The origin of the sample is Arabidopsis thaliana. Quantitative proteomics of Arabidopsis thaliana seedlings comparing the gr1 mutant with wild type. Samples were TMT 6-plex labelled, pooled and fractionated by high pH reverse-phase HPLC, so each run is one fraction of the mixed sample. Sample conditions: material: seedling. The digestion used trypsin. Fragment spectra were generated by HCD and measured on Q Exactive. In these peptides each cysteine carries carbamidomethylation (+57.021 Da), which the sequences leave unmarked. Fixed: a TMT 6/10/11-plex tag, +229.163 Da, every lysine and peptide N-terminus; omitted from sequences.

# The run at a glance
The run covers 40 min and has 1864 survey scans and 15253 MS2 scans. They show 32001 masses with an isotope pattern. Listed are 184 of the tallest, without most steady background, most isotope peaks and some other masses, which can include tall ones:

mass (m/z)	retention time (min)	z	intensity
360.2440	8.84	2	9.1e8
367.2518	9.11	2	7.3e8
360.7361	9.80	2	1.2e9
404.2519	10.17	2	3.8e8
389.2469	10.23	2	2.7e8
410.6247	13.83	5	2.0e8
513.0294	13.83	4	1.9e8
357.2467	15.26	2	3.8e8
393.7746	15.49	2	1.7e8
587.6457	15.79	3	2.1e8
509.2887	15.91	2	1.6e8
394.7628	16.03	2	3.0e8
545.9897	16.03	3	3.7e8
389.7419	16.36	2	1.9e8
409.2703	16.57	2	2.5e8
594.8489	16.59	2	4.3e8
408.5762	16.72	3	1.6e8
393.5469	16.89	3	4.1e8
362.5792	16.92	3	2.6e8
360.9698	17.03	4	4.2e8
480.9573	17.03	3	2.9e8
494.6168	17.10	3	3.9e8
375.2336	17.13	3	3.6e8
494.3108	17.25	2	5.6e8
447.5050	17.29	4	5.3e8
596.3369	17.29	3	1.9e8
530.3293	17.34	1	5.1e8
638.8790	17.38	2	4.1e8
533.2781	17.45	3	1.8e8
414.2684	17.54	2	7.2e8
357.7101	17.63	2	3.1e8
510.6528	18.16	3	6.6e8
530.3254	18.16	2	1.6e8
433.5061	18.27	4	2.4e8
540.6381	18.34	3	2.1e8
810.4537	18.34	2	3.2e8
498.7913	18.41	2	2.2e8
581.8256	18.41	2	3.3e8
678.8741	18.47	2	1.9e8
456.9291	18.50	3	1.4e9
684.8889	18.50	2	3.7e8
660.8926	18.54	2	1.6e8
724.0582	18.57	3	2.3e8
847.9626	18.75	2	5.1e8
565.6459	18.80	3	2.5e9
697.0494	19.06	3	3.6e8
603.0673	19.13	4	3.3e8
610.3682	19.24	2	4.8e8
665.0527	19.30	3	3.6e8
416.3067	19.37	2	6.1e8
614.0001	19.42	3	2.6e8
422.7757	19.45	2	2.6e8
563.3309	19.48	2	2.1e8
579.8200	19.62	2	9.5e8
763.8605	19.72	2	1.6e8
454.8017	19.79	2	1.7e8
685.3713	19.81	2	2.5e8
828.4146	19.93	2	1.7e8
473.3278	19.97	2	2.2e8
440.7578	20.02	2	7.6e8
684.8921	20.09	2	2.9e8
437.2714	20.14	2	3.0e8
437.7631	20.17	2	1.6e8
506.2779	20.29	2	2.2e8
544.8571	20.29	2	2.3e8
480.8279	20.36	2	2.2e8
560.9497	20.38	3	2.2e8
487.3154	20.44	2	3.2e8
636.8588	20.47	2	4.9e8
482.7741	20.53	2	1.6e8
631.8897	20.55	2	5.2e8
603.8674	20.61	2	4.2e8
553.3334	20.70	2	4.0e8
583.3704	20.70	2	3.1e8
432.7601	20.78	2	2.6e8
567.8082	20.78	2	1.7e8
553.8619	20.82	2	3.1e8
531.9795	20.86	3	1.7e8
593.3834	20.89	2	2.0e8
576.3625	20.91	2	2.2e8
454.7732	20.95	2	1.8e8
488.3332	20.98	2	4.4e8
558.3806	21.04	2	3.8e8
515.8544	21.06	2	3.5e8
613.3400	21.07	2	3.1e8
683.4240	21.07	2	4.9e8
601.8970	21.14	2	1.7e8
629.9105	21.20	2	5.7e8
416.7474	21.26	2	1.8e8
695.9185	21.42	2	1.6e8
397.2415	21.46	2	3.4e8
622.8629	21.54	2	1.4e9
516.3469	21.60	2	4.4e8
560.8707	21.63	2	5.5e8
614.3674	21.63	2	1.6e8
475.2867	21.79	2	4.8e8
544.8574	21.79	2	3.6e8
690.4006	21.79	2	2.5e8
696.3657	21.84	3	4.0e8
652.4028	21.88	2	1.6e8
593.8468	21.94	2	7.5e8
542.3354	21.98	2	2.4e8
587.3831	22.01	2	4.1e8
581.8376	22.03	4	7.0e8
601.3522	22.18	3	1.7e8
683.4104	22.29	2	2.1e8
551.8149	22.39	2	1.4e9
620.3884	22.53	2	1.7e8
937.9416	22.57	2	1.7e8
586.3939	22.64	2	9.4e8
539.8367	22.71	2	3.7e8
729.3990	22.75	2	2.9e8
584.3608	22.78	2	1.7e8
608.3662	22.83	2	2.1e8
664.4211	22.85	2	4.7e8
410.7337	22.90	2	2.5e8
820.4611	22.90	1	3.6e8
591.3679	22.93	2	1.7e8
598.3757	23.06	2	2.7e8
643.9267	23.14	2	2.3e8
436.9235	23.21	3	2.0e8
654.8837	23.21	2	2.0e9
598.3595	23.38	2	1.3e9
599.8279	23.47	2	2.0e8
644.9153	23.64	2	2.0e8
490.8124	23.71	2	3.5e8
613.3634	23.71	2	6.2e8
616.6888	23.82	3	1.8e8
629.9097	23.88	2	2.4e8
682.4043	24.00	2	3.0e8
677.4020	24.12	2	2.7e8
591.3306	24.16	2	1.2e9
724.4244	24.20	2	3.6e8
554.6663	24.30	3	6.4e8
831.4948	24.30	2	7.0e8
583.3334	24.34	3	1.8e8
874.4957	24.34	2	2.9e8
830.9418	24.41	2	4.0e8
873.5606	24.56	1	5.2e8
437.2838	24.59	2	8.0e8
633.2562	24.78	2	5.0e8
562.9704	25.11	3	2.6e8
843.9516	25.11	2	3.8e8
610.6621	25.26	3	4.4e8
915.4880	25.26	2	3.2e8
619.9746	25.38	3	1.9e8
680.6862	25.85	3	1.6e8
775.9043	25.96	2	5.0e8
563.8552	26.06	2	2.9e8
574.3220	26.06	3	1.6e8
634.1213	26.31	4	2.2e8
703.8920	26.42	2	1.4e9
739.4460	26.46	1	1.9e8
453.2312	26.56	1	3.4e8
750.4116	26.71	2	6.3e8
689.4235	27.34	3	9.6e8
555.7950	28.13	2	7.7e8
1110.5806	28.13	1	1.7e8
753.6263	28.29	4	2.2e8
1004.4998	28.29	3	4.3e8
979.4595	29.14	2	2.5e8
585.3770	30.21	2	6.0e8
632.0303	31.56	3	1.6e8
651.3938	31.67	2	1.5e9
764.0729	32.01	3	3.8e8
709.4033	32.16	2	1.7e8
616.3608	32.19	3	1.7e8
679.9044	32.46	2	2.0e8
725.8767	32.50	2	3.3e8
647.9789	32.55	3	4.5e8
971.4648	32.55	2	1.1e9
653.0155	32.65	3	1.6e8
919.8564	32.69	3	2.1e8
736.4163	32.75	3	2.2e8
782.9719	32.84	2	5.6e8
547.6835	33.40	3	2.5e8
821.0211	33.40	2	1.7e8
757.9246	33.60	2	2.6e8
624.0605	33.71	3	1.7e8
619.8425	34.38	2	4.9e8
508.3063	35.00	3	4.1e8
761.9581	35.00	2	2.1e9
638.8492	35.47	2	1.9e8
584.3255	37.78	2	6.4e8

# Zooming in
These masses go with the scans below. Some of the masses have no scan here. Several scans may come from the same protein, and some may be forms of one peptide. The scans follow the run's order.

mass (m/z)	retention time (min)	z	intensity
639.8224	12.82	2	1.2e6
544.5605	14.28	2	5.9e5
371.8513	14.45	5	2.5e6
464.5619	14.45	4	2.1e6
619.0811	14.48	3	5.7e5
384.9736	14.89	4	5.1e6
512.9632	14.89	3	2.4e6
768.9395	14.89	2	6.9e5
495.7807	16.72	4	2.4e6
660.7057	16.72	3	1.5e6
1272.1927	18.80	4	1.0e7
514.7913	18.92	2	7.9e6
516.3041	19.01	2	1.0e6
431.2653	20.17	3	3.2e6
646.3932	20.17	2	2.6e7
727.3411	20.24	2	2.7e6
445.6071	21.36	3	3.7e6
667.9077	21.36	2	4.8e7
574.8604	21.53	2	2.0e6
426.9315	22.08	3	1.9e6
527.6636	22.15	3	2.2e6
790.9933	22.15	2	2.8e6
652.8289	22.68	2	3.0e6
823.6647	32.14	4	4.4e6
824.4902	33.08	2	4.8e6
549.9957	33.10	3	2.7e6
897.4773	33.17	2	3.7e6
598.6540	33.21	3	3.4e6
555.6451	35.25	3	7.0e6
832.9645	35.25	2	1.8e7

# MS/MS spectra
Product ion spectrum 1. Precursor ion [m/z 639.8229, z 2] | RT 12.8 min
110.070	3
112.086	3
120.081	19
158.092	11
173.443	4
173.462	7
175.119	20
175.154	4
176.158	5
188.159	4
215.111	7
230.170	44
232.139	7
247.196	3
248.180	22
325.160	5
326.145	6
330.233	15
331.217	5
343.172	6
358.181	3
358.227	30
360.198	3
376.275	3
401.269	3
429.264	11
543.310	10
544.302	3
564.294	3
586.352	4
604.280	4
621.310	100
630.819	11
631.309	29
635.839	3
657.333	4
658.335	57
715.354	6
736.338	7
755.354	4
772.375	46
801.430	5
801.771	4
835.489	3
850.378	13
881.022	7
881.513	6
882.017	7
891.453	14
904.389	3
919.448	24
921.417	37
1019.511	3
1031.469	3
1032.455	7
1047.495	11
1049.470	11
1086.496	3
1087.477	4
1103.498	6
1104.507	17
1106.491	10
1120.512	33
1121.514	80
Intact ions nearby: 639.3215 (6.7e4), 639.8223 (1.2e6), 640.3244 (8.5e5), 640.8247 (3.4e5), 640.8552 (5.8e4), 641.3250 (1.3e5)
Explained peaks: 112.09 = imm(R-NH3); 120.08 = imm(F); 158.09 = y1-NH3; 175.12 = y1; 215.11 = y2-NH3; 230.17 = tag ion; 232.14 = y2; 330.23 = a1; 343.17 = y3-NH3; 358.23 = b1; 360.20 = y3; 401.27 = a2; 429.26 = b2; 543.31 = b3; 564.29 = y5; 604.28 = y6-NH3; 621.31 = y6; 630.82 = precursor-H2O++; 631.31 = precursor-NH3++; 658.34 = b4; 715.35 = b5; 736.34 = y7; 755.35 = b6-NH3; 772.38 = b6; 850.38 = y8; 891.45 = a7; 904.39 = y9-NH3; 919.45 = b7; 921.42 = y9; 1019.51 = a8; 1047.50 = b8
Sequences that fit:
  QANDGGFQGR (very high)

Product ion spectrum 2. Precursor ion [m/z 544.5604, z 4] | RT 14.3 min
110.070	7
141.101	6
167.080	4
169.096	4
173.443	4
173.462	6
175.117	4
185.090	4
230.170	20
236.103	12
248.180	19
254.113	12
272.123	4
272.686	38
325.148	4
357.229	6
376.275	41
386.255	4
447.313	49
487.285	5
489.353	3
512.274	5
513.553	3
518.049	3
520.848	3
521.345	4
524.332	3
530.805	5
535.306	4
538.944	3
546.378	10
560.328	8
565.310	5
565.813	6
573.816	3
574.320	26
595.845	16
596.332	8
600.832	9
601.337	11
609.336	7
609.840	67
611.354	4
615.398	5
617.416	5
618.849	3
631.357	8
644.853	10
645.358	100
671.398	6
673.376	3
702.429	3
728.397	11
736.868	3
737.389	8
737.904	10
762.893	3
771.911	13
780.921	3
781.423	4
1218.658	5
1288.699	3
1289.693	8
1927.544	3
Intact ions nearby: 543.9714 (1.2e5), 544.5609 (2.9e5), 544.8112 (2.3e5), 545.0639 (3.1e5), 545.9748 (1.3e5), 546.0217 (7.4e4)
Explained peaks: none
Sequences that fit: not identified

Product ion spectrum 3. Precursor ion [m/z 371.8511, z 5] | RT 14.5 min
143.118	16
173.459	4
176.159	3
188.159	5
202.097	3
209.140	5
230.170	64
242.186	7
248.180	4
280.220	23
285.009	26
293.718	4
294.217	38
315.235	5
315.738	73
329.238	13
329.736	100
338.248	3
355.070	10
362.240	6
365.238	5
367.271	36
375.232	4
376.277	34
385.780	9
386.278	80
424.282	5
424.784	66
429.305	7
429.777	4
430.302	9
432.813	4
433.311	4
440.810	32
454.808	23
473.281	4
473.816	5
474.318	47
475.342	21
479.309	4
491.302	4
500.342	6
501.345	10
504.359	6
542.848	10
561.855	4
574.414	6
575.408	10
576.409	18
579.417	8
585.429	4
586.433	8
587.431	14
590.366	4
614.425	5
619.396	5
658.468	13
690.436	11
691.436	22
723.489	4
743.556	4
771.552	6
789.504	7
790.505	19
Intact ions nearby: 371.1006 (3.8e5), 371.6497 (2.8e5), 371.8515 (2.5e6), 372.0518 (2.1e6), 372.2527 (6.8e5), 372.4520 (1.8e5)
Explained peaks: 230.17 = tag ion; 294.22 = b1++; 329.74 = b2++; 367.27 = y2++; 376.28 = y1; 386.28 = b3++; 424.78 = y3++; 454.81 = b4++; 474.32 = y4++; 542.85 = y5++; 561.86 = b6++; 587.43 = b1; 658.47 = b2; 743.56 = a3; 771.55 = b3
Sequences that fit:
  KAIHVDKK (very high)

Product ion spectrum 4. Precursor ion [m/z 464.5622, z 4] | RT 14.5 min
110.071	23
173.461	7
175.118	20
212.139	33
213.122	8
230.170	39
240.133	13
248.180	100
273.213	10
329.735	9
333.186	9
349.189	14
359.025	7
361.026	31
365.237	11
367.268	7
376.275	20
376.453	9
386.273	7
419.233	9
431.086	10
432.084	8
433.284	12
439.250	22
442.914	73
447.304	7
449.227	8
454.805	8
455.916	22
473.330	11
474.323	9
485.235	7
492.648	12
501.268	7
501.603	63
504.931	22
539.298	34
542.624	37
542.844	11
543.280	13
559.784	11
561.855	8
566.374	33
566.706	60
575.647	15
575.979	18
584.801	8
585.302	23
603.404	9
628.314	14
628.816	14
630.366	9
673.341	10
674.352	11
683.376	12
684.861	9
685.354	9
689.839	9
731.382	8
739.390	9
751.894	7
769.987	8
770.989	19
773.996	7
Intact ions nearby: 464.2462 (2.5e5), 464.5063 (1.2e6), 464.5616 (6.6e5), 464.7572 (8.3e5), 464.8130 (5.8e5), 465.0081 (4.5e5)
Same neutral mass as scan 3, at another charge and at about the same time. The peaks in common include scan 3's b2++, b3++, b4++, b6++, y1, y2++, y4++ and y5++.
Explained peaks: 110.07 = imm(H); 230.17 = tag ion; 329.74 = b2++; 367.27 = y2++; 376.28 = y1; 386.27 = b3++; 454.81 = b4++; 474.32 = y4++; 542.84 = y5++; 561.86 = b6++
Sequences that fit:
  KAIHVDKK (high)

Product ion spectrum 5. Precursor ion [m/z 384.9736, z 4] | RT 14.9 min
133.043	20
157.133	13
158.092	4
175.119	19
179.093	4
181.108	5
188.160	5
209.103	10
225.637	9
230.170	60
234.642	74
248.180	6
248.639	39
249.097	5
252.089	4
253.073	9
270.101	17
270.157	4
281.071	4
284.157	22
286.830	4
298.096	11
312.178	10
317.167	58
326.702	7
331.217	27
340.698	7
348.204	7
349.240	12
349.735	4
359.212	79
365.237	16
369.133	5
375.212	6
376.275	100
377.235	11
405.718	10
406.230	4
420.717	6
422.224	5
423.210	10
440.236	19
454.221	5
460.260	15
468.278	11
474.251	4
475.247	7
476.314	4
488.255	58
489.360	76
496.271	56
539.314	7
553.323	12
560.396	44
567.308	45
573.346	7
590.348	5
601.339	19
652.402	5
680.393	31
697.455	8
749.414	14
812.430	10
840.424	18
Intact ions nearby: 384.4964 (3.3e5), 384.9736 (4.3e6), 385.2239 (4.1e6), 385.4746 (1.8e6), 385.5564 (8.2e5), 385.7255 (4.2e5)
Explained peaks: 133.04 = imm(C(cam)); 181.11 = int. HA-CO; 209.10 = int. HA; 230.17 = tag ion; 248.64 = b2++; 270.10 = int. CH-CO; 284.16 = b3++; 298.10 = int. CH; 331.22 = a1; 340.70 = b4++; 359.21 = b1; 369.13 = int. CHA; 376.28 = y1; 420.72 = b5++; 468.28 = a2; 489.36 = y2; 496.27 = b2; 539.31 = a3; 560.40 = y3; 567.31 = b3; 652.40 = a4; 680.39 = b4; 697.46 = y4; 812.43 = a5; 840.42 = b5
Sequences that fit:
  EHALCHALK (very high)

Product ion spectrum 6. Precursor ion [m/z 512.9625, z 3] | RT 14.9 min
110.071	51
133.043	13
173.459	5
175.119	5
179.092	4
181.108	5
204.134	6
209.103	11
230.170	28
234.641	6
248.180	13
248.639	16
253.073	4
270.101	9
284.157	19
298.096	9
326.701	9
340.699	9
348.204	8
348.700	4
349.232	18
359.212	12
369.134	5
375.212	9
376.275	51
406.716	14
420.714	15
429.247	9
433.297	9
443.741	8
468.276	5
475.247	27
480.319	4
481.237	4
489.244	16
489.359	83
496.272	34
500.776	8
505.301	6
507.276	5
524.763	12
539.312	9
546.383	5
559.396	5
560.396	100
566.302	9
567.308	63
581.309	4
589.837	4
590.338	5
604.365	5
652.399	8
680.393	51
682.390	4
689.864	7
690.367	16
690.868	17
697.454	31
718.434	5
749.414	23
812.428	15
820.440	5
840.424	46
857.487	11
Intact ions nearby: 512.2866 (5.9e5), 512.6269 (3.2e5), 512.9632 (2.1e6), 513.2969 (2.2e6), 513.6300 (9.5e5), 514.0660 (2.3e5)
Same neutral mass as scan 5, in a different charge state and at about the same time. Recurring here: that scan's b4, b4++, b5, b5++, y1, y2, y3 and y4.
Explained peaks: 110.07 = imm(H); 133.04 = imm(C(cam)); 181.11 = int. HA-CO; 209.10 = int. HA; 230.17 = tag ion; 248.64 = b2++; 270.10 = int. CH-CO; 284.16 = b3++; 298.10 = int. CH; 340.70 = b4++; 349.23 = y4++; 359.21 = b1; 369.13 = int. CHA; 376.28 = y1; 420.71 = b5++; 429.25 = y5++; 468.28 = a2; 489.24 = b6++; 489.36 = y2; 496.27 = b2; 524.76 = b7++; 539.31 = a3; 560.40 = y3; 567.31 = b3; 581.31 = b8++; 589.84 = y8++; 590.34 = y8++ isotope; 652.40 = a4; 680.39 = b4; 697.45 = y4; 812.43 = a5; 840.42 = b5; 857.49 = y5
Sequences that fit:
  EHALCHALK (very high)

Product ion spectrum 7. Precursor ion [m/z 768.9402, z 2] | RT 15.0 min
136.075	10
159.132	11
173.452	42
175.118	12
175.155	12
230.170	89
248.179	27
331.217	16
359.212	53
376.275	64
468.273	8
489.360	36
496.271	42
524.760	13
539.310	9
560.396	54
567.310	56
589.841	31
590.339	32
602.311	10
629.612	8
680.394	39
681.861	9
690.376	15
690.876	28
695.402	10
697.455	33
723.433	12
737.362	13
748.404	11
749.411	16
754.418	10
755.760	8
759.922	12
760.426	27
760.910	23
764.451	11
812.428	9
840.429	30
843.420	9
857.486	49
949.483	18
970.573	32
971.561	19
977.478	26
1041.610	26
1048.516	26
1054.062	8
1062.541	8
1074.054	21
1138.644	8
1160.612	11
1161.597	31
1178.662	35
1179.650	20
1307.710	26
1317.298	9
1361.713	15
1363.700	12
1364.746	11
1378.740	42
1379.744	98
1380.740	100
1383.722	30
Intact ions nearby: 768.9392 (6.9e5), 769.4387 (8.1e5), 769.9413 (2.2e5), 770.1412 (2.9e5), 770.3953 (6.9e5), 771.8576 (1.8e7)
The same neutral mass as scan 6, at another charge and at about the same time. Recurring here: that scan's b5, b7++, y1, y2, y3, y4, y5 and y8++.
Explained peaks: 230.17 = tag ion; 331.22 = a1; 359.21 = b1; 376.28 = y1; 468.27 = a2; 489.36 = y2; 496.27 = b2; 524.76 = b7++; 539.31 = a3; 560.40 = y3; 567.31 = b3; 589.84 = y8++; 590.34 = y8++ isotope; 680.39 = b4; 697.46 = y4; 759.92 = precursor-H2O++; 760.43 = precursor-NH3++; 812.43 = a5; 840.43 = b5; 857.49 = y5; 949.48 = a6; 970.57 = y6; 977.48 = b6; 1041.61 = y7; 1048.52 = b7; 1161.60 = b8; 1178.66 = y8
Sequences that fit:
  EHALCHALK (very high)

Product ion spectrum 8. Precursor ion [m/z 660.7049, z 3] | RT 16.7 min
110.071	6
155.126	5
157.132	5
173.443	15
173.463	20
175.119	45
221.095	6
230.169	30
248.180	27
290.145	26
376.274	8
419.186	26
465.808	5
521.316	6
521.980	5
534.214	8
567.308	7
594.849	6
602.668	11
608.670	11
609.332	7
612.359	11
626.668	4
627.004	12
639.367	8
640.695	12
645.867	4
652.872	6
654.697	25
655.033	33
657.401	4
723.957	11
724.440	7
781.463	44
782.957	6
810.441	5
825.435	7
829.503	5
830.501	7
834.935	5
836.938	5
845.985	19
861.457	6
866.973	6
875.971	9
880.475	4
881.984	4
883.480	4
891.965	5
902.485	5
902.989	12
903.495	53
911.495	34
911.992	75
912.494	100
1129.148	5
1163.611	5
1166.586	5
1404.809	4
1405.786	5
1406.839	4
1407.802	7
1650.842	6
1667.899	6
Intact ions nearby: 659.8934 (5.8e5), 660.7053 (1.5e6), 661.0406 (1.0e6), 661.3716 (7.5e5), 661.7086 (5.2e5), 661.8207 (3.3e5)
Explained peaks: 175.12 = y1; 230.17 = tag ion; 290.15 = y2; 419.19 = y3; 534.21 = y4; 567.31 = y7++; 654.70 = precursor-H2O+++; 655.03 = precursor-NH3+++; 723.96 = b6++; 781.46 = b7++; 829.50 = b3-H2O; 845.99 = b8++; 903.50 = b9++
Sequences that fit:
  MKEIKEDEDR (very high)

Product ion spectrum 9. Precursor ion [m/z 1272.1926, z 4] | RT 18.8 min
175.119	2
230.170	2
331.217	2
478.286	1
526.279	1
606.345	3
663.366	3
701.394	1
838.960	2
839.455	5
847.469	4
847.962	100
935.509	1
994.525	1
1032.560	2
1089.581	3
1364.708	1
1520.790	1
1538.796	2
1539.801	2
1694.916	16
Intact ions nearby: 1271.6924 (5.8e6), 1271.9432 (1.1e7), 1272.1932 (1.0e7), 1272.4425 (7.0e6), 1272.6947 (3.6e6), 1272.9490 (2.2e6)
Explained peaks: 175.12 = y1; 230.17 = tag ion; 838.96 = y12-H2O++; 839.46 = y12-H2O++ isotope; 847.96 = y12++; 1520.79 = b11; 1694.92 = y12
Sequences that fit:
  LTDEEIVYISQSAKNYINLAQIHASENSKSFEQIEVER as its M+2 isotope (very low)
  TMGQQNLIYSFVARGTVILVEYTEFKGNFTAVAAQCLQK as its M+2 isotope (very low)
Different peptides fit this precursor.

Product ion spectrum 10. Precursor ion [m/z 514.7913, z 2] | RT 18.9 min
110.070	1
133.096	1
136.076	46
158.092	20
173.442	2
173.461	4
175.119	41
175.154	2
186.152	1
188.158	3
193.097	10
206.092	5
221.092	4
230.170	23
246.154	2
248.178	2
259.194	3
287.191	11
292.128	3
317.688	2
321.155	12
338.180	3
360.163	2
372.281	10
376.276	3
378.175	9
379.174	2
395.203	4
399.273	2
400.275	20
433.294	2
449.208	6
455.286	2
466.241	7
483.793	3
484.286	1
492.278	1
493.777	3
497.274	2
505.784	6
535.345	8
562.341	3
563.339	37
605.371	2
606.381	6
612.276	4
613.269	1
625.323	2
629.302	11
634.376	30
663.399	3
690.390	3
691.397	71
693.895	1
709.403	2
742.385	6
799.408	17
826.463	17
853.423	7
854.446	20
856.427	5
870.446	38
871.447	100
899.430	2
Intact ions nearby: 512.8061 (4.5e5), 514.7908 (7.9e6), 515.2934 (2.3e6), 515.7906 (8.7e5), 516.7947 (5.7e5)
Explained peaks: 136.08 = imm(Y); 158.09 = y1-NH3; 175.12 = y1; 193.10 = int. GY-CO; 221.09 = int. GY; 230.17 = tag ion; 259.19 = a1; 287.19 = b1; 292.13 = int. YAG; 321.16 = y2-NH3; 338.18 = y2; 372.28 = a2; 378.18 = y3-NH3; 395.20 = y3; 400.28 = b2; 449.21 = y4-NH3; 466.24 = y4; 505.78 = precursor-H2O++; 535.35 = a3; 563.34 = b3; 606.38 = a4; 612.28 = y5-NH3; 629.30 = y5; 634.38 = b4; 663.40 = a5; 691.40 = b5; 742.39 = y6
Sequences that fit:
  GLYAGYR (very high)

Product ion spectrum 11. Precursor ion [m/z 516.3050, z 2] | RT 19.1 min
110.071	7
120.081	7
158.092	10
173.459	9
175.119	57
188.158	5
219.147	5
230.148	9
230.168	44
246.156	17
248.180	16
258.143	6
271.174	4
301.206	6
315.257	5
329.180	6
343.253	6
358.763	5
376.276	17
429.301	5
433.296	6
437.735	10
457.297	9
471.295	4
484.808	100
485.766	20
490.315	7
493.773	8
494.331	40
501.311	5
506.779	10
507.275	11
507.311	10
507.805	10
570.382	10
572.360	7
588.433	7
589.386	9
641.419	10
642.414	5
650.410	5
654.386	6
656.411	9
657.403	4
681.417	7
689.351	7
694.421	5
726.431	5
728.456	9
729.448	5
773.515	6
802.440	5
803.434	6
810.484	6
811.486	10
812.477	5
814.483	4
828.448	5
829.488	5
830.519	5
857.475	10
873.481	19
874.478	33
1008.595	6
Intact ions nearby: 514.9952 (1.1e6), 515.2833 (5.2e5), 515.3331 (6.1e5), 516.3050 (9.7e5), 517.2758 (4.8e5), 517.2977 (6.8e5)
Explained peaks: 158.09 = y1-NH3; 175.12 = y1; 230.17 = tag ion; 315.26 = a1; 343.25 = b1; 429.30 = a2; 457.30 = b2; 570.38 = b3; 641.42 = b4; 689.35 = y6; 728.46 = b5
Sequences that fit:
  LNLASER (high)

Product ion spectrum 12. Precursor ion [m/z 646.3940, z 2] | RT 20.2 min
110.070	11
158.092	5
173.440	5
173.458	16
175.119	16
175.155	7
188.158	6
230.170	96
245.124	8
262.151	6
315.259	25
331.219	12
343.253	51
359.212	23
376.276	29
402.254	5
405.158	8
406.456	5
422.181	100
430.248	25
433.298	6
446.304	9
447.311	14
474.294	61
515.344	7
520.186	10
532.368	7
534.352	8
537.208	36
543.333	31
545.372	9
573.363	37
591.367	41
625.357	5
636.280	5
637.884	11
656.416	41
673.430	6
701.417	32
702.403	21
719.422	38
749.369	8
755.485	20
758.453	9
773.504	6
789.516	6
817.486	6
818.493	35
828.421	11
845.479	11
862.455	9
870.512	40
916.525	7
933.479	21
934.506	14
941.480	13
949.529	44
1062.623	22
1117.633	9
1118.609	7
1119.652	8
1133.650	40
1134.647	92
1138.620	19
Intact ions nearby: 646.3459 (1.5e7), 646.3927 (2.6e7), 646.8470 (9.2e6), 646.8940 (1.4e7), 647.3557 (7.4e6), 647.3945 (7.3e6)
Explained peaks: 230.17 = tag ion; 315.26 = a1; 343.25 = b1; 376.28 = y1; 446.30 = a2; 447.31 = y2; 474.29 = b2; 534.35 = y3; 545.37 = a3; 573.36 = b3; 591.37 = y4; 637.88 = precursor-NH3++; 673.43 = a4; 701.42 = b4; 702.40 = y5-NH3; 719.42 = y5; 758.45 = b5; 817.49 = a6; 818.49 = y6; 845.48 = b6; 916.53 = b7; 949.53 = y7
Sequences that fit:
  LMVQGSAK (very high)

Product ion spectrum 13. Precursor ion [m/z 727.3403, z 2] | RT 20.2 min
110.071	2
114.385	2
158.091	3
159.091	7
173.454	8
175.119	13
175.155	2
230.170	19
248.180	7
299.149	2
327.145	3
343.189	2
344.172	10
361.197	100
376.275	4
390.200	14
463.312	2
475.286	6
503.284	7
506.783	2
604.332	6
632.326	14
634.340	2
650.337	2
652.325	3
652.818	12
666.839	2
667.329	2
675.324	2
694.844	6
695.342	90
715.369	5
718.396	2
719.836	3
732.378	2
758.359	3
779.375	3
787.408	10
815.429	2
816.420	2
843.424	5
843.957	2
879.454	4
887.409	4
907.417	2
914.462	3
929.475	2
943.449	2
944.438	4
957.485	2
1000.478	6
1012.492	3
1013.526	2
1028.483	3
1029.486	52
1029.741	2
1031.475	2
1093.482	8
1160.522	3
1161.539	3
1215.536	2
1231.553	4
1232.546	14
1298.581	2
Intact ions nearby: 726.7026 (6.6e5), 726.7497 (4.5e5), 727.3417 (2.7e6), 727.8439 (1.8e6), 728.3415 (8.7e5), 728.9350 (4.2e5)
Explained peaks: 158.09 = y1-NH3; 159.09 = imm(W); 175.12 = y1; 230.17 = tag ion; 343.19 = y2-H2O; 344.17 = y2-NH3; 361.20 = y2; 390.20 = b1; 475.29 = a2; 503.28 = b2; 604.33 = a3; 632.33 = b3; 675.32 = y5; 695.34 = precursor-CH4SO++; 758.36 = y6-CH4SO; 843.42 = b5-CH4SO; 907.42 = b5; 914.46 = b6-CH4SO; 1000.48 = y8-CH4SO; 1029.49 = b7-CH4SO; 1093.48 = b7
Sequences that fit:
  CIEM(ox)QADWR (very high)

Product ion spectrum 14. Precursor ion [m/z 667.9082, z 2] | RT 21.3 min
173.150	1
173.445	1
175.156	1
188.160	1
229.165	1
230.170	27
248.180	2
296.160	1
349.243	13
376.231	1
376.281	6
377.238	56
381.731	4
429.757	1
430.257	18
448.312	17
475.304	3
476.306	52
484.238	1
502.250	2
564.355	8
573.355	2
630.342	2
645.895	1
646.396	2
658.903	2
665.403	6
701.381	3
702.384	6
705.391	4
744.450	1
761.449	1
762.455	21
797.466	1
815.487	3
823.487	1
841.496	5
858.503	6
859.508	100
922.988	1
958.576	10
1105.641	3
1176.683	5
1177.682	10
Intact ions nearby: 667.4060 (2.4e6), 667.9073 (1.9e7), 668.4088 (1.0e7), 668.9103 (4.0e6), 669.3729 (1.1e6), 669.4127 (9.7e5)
Explained peaks: 230.17 = tag ion; 296.16 = int. PPT; 349.24 = a1; 377.24 = b1; 381.73 = y5++; 430.26 = y6++; 448.31 = a2; 476.31 = b2; 484.24 = int. PPTST; 564.36 = y3; 573.36 = b3; 658.90 = precursor-H2O++; 665.40 = y4; 744.45 = y5-H2O; 762.46 = y5; 841.50 = y6-H2O; 859.51 = y6; 958.58 = y7
Sequences that fit:
  FVPPTSTK (very high)

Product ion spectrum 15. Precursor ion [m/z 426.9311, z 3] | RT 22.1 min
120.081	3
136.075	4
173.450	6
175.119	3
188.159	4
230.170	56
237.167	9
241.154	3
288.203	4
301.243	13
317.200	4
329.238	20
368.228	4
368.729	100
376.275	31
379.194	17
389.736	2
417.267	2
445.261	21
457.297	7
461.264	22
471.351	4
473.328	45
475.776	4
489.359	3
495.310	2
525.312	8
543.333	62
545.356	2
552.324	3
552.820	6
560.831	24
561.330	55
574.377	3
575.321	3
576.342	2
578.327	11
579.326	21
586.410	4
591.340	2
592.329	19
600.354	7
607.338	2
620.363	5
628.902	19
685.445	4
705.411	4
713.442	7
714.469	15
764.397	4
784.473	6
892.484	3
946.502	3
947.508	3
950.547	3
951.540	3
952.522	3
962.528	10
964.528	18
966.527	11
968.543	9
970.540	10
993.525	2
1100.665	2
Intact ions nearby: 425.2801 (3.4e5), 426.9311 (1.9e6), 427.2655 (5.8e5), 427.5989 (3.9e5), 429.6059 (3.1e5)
Explained peaks: 120.08 = imm(F); 230.17 = tag ion; 237.17 = y2++; 317.20 = b1; 376.28 = y1; 417.27 = a2; 445.26 = b2; 473.33 = y2; 574.38 = y3; 592.33 = b3; 705.41 = b4
Sequences that fit:
  SQFLTPK (moderate)

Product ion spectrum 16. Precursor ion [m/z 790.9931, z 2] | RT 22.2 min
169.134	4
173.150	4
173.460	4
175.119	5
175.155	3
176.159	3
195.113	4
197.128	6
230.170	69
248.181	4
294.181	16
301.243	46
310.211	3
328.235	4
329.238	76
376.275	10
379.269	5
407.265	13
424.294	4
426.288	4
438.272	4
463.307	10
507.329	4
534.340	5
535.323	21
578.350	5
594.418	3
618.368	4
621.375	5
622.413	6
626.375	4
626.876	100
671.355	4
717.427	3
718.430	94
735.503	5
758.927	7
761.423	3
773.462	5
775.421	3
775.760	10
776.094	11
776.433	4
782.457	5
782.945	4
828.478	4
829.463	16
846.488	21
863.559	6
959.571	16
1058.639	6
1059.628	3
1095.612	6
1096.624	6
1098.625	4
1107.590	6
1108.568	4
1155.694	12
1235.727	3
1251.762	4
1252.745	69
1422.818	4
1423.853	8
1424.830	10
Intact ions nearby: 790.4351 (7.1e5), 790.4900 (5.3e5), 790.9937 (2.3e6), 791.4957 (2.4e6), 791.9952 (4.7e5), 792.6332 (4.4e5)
Explained peaks: 169.13 = int. PV-CO; 195.11 = int. PP; 197.13 = int. PV; 230.17 = tag ion; 294.18 = int. PPV; 301.24 = a1; 310.21 = int. PVI; 329.24 = b1; 376.28 = y1; 407.27 = int. PPVI; 426.29 = b2; 438.27 = int. PVIQ; 463.31 = y2; 534.34 = y3; 535.32 = int. PPVIQ; 578.35 = y9++; 594.42 = a4; 618.37 = y10-NH3++; 621.38 = y4; 622.41 = b4; 626.88 = y10++; 718.43 = y5; 735.50 = b5; 828.48 = y6-H2O; 829.46 = y6-NH3; 846.49 = y6; 863.56 = b6; 959.57 = y7; 1058.64 = y8; 1155.69 = y9; 1235.73 = y10-NH3; 1252.75 = y10
Sequences that fit:
  VPPVIQPSASK (very high)

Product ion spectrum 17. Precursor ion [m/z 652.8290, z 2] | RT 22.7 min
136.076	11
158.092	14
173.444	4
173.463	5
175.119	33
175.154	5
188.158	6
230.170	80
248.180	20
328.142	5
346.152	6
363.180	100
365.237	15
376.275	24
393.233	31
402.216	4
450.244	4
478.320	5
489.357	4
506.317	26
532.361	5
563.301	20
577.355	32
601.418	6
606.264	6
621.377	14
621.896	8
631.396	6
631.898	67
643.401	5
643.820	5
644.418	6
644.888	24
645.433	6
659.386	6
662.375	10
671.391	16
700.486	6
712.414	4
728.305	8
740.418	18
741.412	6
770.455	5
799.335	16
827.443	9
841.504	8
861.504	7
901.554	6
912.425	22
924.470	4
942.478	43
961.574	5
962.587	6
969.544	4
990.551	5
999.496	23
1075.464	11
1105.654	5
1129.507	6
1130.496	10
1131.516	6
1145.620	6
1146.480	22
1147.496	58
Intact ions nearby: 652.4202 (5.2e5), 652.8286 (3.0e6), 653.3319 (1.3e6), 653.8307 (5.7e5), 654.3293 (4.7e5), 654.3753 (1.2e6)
Explained peaks: 136.08 = imm(Y); 158.09 = y1-NH3; 175.12 = y1; 230.17 = tag ion; 346.15 = y3-NH3; 363.18 = y3; 365.24 = a1; 393.23 = b1; 478.32 = a2; 506.32 = b2; 577.36 = b3; 643.82 = precursor-H2O++; 728.31 = y6; 740.42 = b4; 799.34 = y7; 827.44 = b5; 912.43 = y8; 924.47 = b6-H2O; 942.48 = b6; 999.50 = b7
Sequences that fit:
  YLAYSDGMR (very high)

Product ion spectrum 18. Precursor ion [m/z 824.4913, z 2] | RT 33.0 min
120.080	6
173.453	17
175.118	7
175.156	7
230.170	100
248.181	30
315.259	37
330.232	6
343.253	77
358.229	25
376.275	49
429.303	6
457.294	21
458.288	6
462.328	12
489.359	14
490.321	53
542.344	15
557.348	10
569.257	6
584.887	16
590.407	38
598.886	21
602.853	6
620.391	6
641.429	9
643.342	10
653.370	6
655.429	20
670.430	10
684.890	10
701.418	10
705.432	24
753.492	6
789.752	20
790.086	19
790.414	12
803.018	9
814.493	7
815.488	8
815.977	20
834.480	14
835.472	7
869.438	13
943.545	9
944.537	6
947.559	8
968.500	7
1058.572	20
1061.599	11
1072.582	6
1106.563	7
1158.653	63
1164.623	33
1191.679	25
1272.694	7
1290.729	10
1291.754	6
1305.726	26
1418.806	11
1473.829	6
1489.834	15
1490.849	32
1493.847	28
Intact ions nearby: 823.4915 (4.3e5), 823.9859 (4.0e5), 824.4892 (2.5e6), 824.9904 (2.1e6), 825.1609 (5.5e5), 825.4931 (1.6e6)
Explained peaks: 120.08 = imm(F); 230.17 = tag ion; 315.26 = a1; 343.25 = b1; 376.28 = y1; 462.33 = a2; 489.36 = y2; 490.32 = b2; 569.26 = int. PNLED; 590.41 = y3; 653.37 = y9++; 701.42 = b4; 705.43 = y4; 814.49 = b5; 815.49 = precursor-H2O++; 815.98 = precursor-NH3++; 834.48 = y5; 943.55 = b6; 947.56 = y6; 1058.57 = b7; 1061.60 = y7; 1158.65 = y8; 1272.69 = b9; 1305.73 = y9
Sequences that fit:
  IFPNLEDTLK (very high)

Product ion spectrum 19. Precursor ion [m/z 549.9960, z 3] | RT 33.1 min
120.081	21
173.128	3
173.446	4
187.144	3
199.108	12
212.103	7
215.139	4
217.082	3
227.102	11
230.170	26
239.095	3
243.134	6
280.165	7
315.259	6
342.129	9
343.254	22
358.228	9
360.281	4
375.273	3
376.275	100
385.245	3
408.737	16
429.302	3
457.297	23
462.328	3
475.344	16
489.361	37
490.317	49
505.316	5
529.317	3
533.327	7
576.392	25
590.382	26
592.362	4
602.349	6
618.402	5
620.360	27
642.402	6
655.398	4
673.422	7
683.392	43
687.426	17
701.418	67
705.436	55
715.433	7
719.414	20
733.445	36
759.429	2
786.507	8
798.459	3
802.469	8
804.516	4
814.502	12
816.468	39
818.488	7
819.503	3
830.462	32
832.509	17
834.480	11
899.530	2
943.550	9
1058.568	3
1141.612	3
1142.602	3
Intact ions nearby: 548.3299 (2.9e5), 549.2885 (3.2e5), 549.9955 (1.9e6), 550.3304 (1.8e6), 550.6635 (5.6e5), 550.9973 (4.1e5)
Same neutral mass as scan 18, in a different charge state and at about the same time. The peaks in common include scan 18's b4, b5, b6, b7, y1, y2, y4 and y5.
Explained peaks: 120.08 = imm(F); 187.14 = int. TL-CO; 212.10 = int. PN; 215.14 = int. TL; 217.08 = int. DT; 230.17 = tag ion; 243.13 = int. LE; 315.26 = a1; 343.25 = b1; 376.28 = y1; 408.74 = y5-H2O++; 462.33 = a2; 489.36 = y2; 490.32 = b2; 673.42 = a4; 687.43 = y4-H2O; 701.42 = b4; 705.44 = y4; 786.51 = a5; 814.50 = b5; 816.47 = y5-H2O; 834.48 = y5; 943.55 = b6; 1058.57 = b7; 1141.61 = b8-H2O; 1142.60 = b8-NH3
Sequences that fit:
  IFPNLEDTLK (very high)

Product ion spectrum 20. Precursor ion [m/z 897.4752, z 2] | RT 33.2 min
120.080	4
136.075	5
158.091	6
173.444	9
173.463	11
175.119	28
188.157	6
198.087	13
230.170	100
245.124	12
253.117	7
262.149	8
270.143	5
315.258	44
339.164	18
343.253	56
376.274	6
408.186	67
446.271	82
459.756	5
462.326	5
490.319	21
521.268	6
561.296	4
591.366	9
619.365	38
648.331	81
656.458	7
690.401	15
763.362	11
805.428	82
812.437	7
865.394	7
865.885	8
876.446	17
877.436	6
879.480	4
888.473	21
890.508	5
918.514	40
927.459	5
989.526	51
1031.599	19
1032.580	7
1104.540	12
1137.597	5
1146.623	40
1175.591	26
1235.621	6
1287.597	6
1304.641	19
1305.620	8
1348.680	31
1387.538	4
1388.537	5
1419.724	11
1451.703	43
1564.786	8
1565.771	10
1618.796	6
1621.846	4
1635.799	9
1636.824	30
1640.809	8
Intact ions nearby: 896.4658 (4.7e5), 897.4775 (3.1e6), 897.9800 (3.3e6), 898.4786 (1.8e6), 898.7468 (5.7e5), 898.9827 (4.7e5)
Explained peaks: 120.08 = imm(F); 158.09 = y1-NH3; 175.12 = y1; 230.17 = tag ion; 245.12 = y2-NH3; 262.15 = y2; 315.26 = a1; 343.25 = b1; 446.27 = y4; 462.33 = a2; 490.32 = b2; 561.30 = y5; 591.37 = a3; 619.37 = b3; 648.33 = y6; 690.40 = b4; 763.36 = y7; 805.43 = b5; 876.45 = y8; 888.47 = precursor-H2O++; 918.51 = b6; 989.53 = y9; 1031.60 = b7; 1104.54 = y10; 1146.62 = b8; 1175.59 = y11; 1287.60 = y12-NH3; 1304.64 = y12; 1348.68 = b10; 1419.72 = b11; 1451.70 = y13
Sequences that fit:
  IFEADLLDSDAISR (very high)

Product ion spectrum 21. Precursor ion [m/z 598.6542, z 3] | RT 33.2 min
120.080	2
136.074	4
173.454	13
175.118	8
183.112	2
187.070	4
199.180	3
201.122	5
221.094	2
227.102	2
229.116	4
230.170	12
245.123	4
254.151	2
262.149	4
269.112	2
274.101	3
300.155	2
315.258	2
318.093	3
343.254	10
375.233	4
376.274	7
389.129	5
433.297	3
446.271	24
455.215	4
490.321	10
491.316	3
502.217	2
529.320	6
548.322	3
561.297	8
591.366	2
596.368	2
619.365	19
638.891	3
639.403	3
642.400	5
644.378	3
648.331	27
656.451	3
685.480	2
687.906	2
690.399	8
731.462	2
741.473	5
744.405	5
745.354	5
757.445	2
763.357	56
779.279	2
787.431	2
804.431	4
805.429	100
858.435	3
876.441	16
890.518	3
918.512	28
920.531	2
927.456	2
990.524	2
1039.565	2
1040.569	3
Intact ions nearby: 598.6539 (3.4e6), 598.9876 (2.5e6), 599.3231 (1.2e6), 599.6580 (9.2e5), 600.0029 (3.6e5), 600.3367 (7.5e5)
Same neutral mass as scan 20, at another charge and at about the same time. The peaks in common include that scan's b6, y1, y2, y4, y5, y6, y7 and y8.
Explained peaks: 120.08 = imm(F); 175.12 = y1; 183.11 = int. IS-H2O; 187.07 = int. AD; 201.12 = int. IS; 229.12 = int. DL; 230.17 = tag ion; 245.12 = y2-NH3; 262.15 = y2; 274.10 = int. SDA; 300.16 = int. ADL; 315.26 = a1; 318.09 = int. DSD; 343.25 = b1; 375.23 = y3; 389.13 = int. DSDA; 446.27 = y4; 490.32 = b2; 561.30 = y5; 591.37 = a3; 619.37 = b3; 648.33 = y6; 690.40 = b4; 763.36 = y7; 805.43 = b5; 858.44 = y8-H2O; 876.44 = y8; 890.52 = a6; 918.51 = b6
Sequences that fit:
  IFEADLLDSDAISR (very high)

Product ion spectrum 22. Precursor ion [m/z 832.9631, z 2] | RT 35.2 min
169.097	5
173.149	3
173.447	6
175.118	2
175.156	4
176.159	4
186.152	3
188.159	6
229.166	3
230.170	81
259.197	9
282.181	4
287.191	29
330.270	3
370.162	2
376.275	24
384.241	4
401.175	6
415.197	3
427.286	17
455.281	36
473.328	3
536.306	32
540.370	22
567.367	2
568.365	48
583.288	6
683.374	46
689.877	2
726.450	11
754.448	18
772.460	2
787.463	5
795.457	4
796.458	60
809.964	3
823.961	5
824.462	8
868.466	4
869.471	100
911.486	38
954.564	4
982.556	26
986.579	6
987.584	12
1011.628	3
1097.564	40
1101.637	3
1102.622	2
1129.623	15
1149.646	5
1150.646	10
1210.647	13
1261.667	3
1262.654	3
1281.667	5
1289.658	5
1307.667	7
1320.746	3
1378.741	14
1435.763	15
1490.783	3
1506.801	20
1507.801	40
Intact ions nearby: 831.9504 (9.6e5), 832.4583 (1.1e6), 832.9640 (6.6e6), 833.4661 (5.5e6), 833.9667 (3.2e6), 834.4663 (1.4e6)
Explained peaks: 169.10 = int. PA; 230.17 = tag ion; 259.20 = a1; 282.18 = int. PAL; 287.19 = b1; 376.28 = y1; 384.24 = b2; 415.20 = int. LWD; 427.29 = a3; 455.28 = b3; 536.31 = y2; 540.37 = a4; 568.37 = b4; 583.29 = int. PALWD; 683.37 = y3; 689.88 = y9++; 726.45 = a5; 754.45 = b5; 796.46 = y4; 823.96 = precursor-H2O++; 824.46 = precursor-H2O++ isotope; 869.47 = b6; 911.49 = y5; 954.56 = a7; 982.56 = b7; 1097.56 = y6; 1129.62 = b8; 1210.65 = y7; 1261.67 = a9; 1289.66 = b9; 1378.74 = y9
Sequences that fit:
  GPALWDIFCK (very high)

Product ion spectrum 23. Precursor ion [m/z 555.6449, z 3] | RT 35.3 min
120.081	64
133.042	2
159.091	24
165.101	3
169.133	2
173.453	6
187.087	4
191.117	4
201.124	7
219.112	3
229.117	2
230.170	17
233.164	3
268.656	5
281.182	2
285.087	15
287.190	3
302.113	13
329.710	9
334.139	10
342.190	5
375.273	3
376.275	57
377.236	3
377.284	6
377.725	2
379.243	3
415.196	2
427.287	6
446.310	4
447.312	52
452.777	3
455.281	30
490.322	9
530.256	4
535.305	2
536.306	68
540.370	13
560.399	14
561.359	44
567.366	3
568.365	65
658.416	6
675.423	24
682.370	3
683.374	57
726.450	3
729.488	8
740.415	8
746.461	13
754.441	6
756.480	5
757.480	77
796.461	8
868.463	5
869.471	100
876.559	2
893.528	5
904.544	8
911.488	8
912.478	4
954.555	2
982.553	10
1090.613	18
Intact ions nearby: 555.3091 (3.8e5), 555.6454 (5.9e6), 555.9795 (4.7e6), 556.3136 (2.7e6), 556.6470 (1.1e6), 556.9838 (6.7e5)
Same neutral mass as scan 22, in a different charge state and at about the same time. The peaks in common include that scan's b5, b6, b7, y1, y2, y3, y4 and y5.
Explained peaks: 120.08 = imm(F); 133.04 = imm(C(cam)); 159.09 = imm(W); 201.12 = int. DI-CO; 229.12 = int. DI; 230.17 = tag ion; 268.66 = y2++; 287.19 = b1; 302.11 = int. WD; 342.19 = y3++; 376.28 = y1; 415.20 = int. LWD; 427.29 = a3; 455.28 = b3; 536.31 = y2; 540.37 = a4; 568.37 = b4; 683.37 = y3; 726.45 = a5; 754.44 = b5; 796.46 = y4; 869.47 = b6; 911.49 = y5; 954.56 = a7; 982.55 = b7
Sequences that fit:
  GPALWDIFCK (very high)

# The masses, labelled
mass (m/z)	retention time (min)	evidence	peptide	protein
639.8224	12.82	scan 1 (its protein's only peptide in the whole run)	QANDGGFQGR	GGB (rests on one peptide)
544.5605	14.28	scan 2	unlabelled	-
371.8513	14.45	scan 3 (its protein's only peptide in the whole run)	KAIHVDKK	TOC33 (or a close relative) (rests on one peptide)
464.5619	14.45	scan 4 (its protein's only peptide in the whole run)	KAIHVDKK	TOC33 (or a close relative) (rests on one peptide)
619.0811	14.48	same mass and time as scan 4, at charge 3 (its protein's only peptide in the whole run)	KAIHVDKK	TOC33 (or a close relative) (rests on one peptide)
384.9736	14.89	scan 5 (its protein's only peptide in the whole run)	EHALCHALK	PUR2 (rests on one peptide)
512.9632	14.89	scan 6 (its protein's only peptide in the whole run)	EHALCHALK	PUR2 (rests on one peptide)
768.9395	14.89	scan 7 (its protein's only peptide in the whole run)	EHALCHALK	PUR2 (rests on one peptide)
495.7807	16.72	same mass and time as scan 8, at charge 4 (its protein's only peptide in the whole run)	MKEIKEDEDR	At1g60420 (rests on one peptide)
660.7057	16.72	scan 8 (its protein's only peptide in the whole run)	MKEIKEDEDR	At1g60420 (rests on one peptide)
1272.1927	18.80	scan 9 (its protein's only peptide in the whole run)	LTDEEIVYISQSAKNYINLAQIHASENSKSFEQIEVER as its M+2 isotope (only a guess)	GAMMACA2, if the peptide is right (rests on one peptide)
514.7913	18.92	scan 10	GLYAGYR	SAMC1
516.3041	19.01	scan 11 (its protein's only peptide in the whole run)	LNLASER	CP33 (rests on one peptide)
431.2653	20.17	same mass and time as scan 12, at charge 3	LMVQGSAK	SAMC1
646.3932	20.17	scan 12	LMVQGSAK	SAMC1
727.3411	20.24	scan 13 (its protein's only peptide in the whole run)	CIEM(ox)QADWR	FIS1A (rests on one peptide)
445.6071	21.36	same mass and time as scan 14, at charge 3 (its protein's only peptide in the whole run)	FVPPTSTK	CYTB5-D (rests on one peptide)
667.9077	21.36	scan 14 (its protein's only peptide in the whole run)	FVPPTSTK	CYTB5-D (rests on one peptide)
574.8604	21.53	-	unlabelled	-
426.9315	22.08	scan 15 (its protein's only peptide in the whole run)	SQFLTPK (uncertain)	DHFS, if the peptide is right (rests on one peptide)
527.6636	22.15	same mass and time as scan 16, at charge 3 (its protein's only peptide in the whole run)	VPPVIQPSASK	T1B9.26 (rests on one peptide)
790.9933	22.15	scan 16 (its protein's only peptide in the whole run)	VPPVIQPSASK	T1B9.26 (rests on one peptide)
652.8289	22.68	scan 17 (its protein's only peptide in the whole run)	YLAYSDGMR	BBD1 (or a close relative) (rests on one peptide)
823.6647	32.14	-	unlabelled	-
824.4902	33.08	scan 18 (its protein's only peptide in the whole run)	IFPNLEDTLK	tRNA-dihydrouridine(16/17) synthase [NAD(P)(+)] (A0A178U7R5) (rests on one peptide)
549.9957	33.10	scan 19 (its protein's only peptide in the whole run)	IFPNLEDTLK	tRNA-dihydrouridine(16/17) synthase [NAD(P)(+)] (A0A178U7R5) (rests on one peptide)
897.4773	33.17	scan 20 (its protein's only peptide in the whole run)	IFEADLLDSDAISR	NAD-dependent epimerase/dehydratase domain-containing protein (A0A654ERB4) (rests on one peptide)
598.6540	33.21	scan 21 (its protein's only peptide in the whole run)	IFEADLLDSDAISR	NAD-dependent epimerase/dehydratase domain-containing protein (A0A654ERB4) (rests on one peptide)
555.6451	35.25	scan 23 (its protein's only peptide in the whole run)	GPALWDIFCK	BGLU22 (rests on one peptide)
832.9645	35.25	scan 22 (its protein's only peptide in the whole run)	GPALWDIFCK	BGLU22 (rests on one peptide)

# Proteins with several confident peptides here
- Scans 10 and 12: 2 peptides of S-adenosylmethionine carrier 1, chloroplastic/mitochondrial (SAMC1, Q94AG6). These scans cover residues 186-192 and 254-261 of its 325 residues.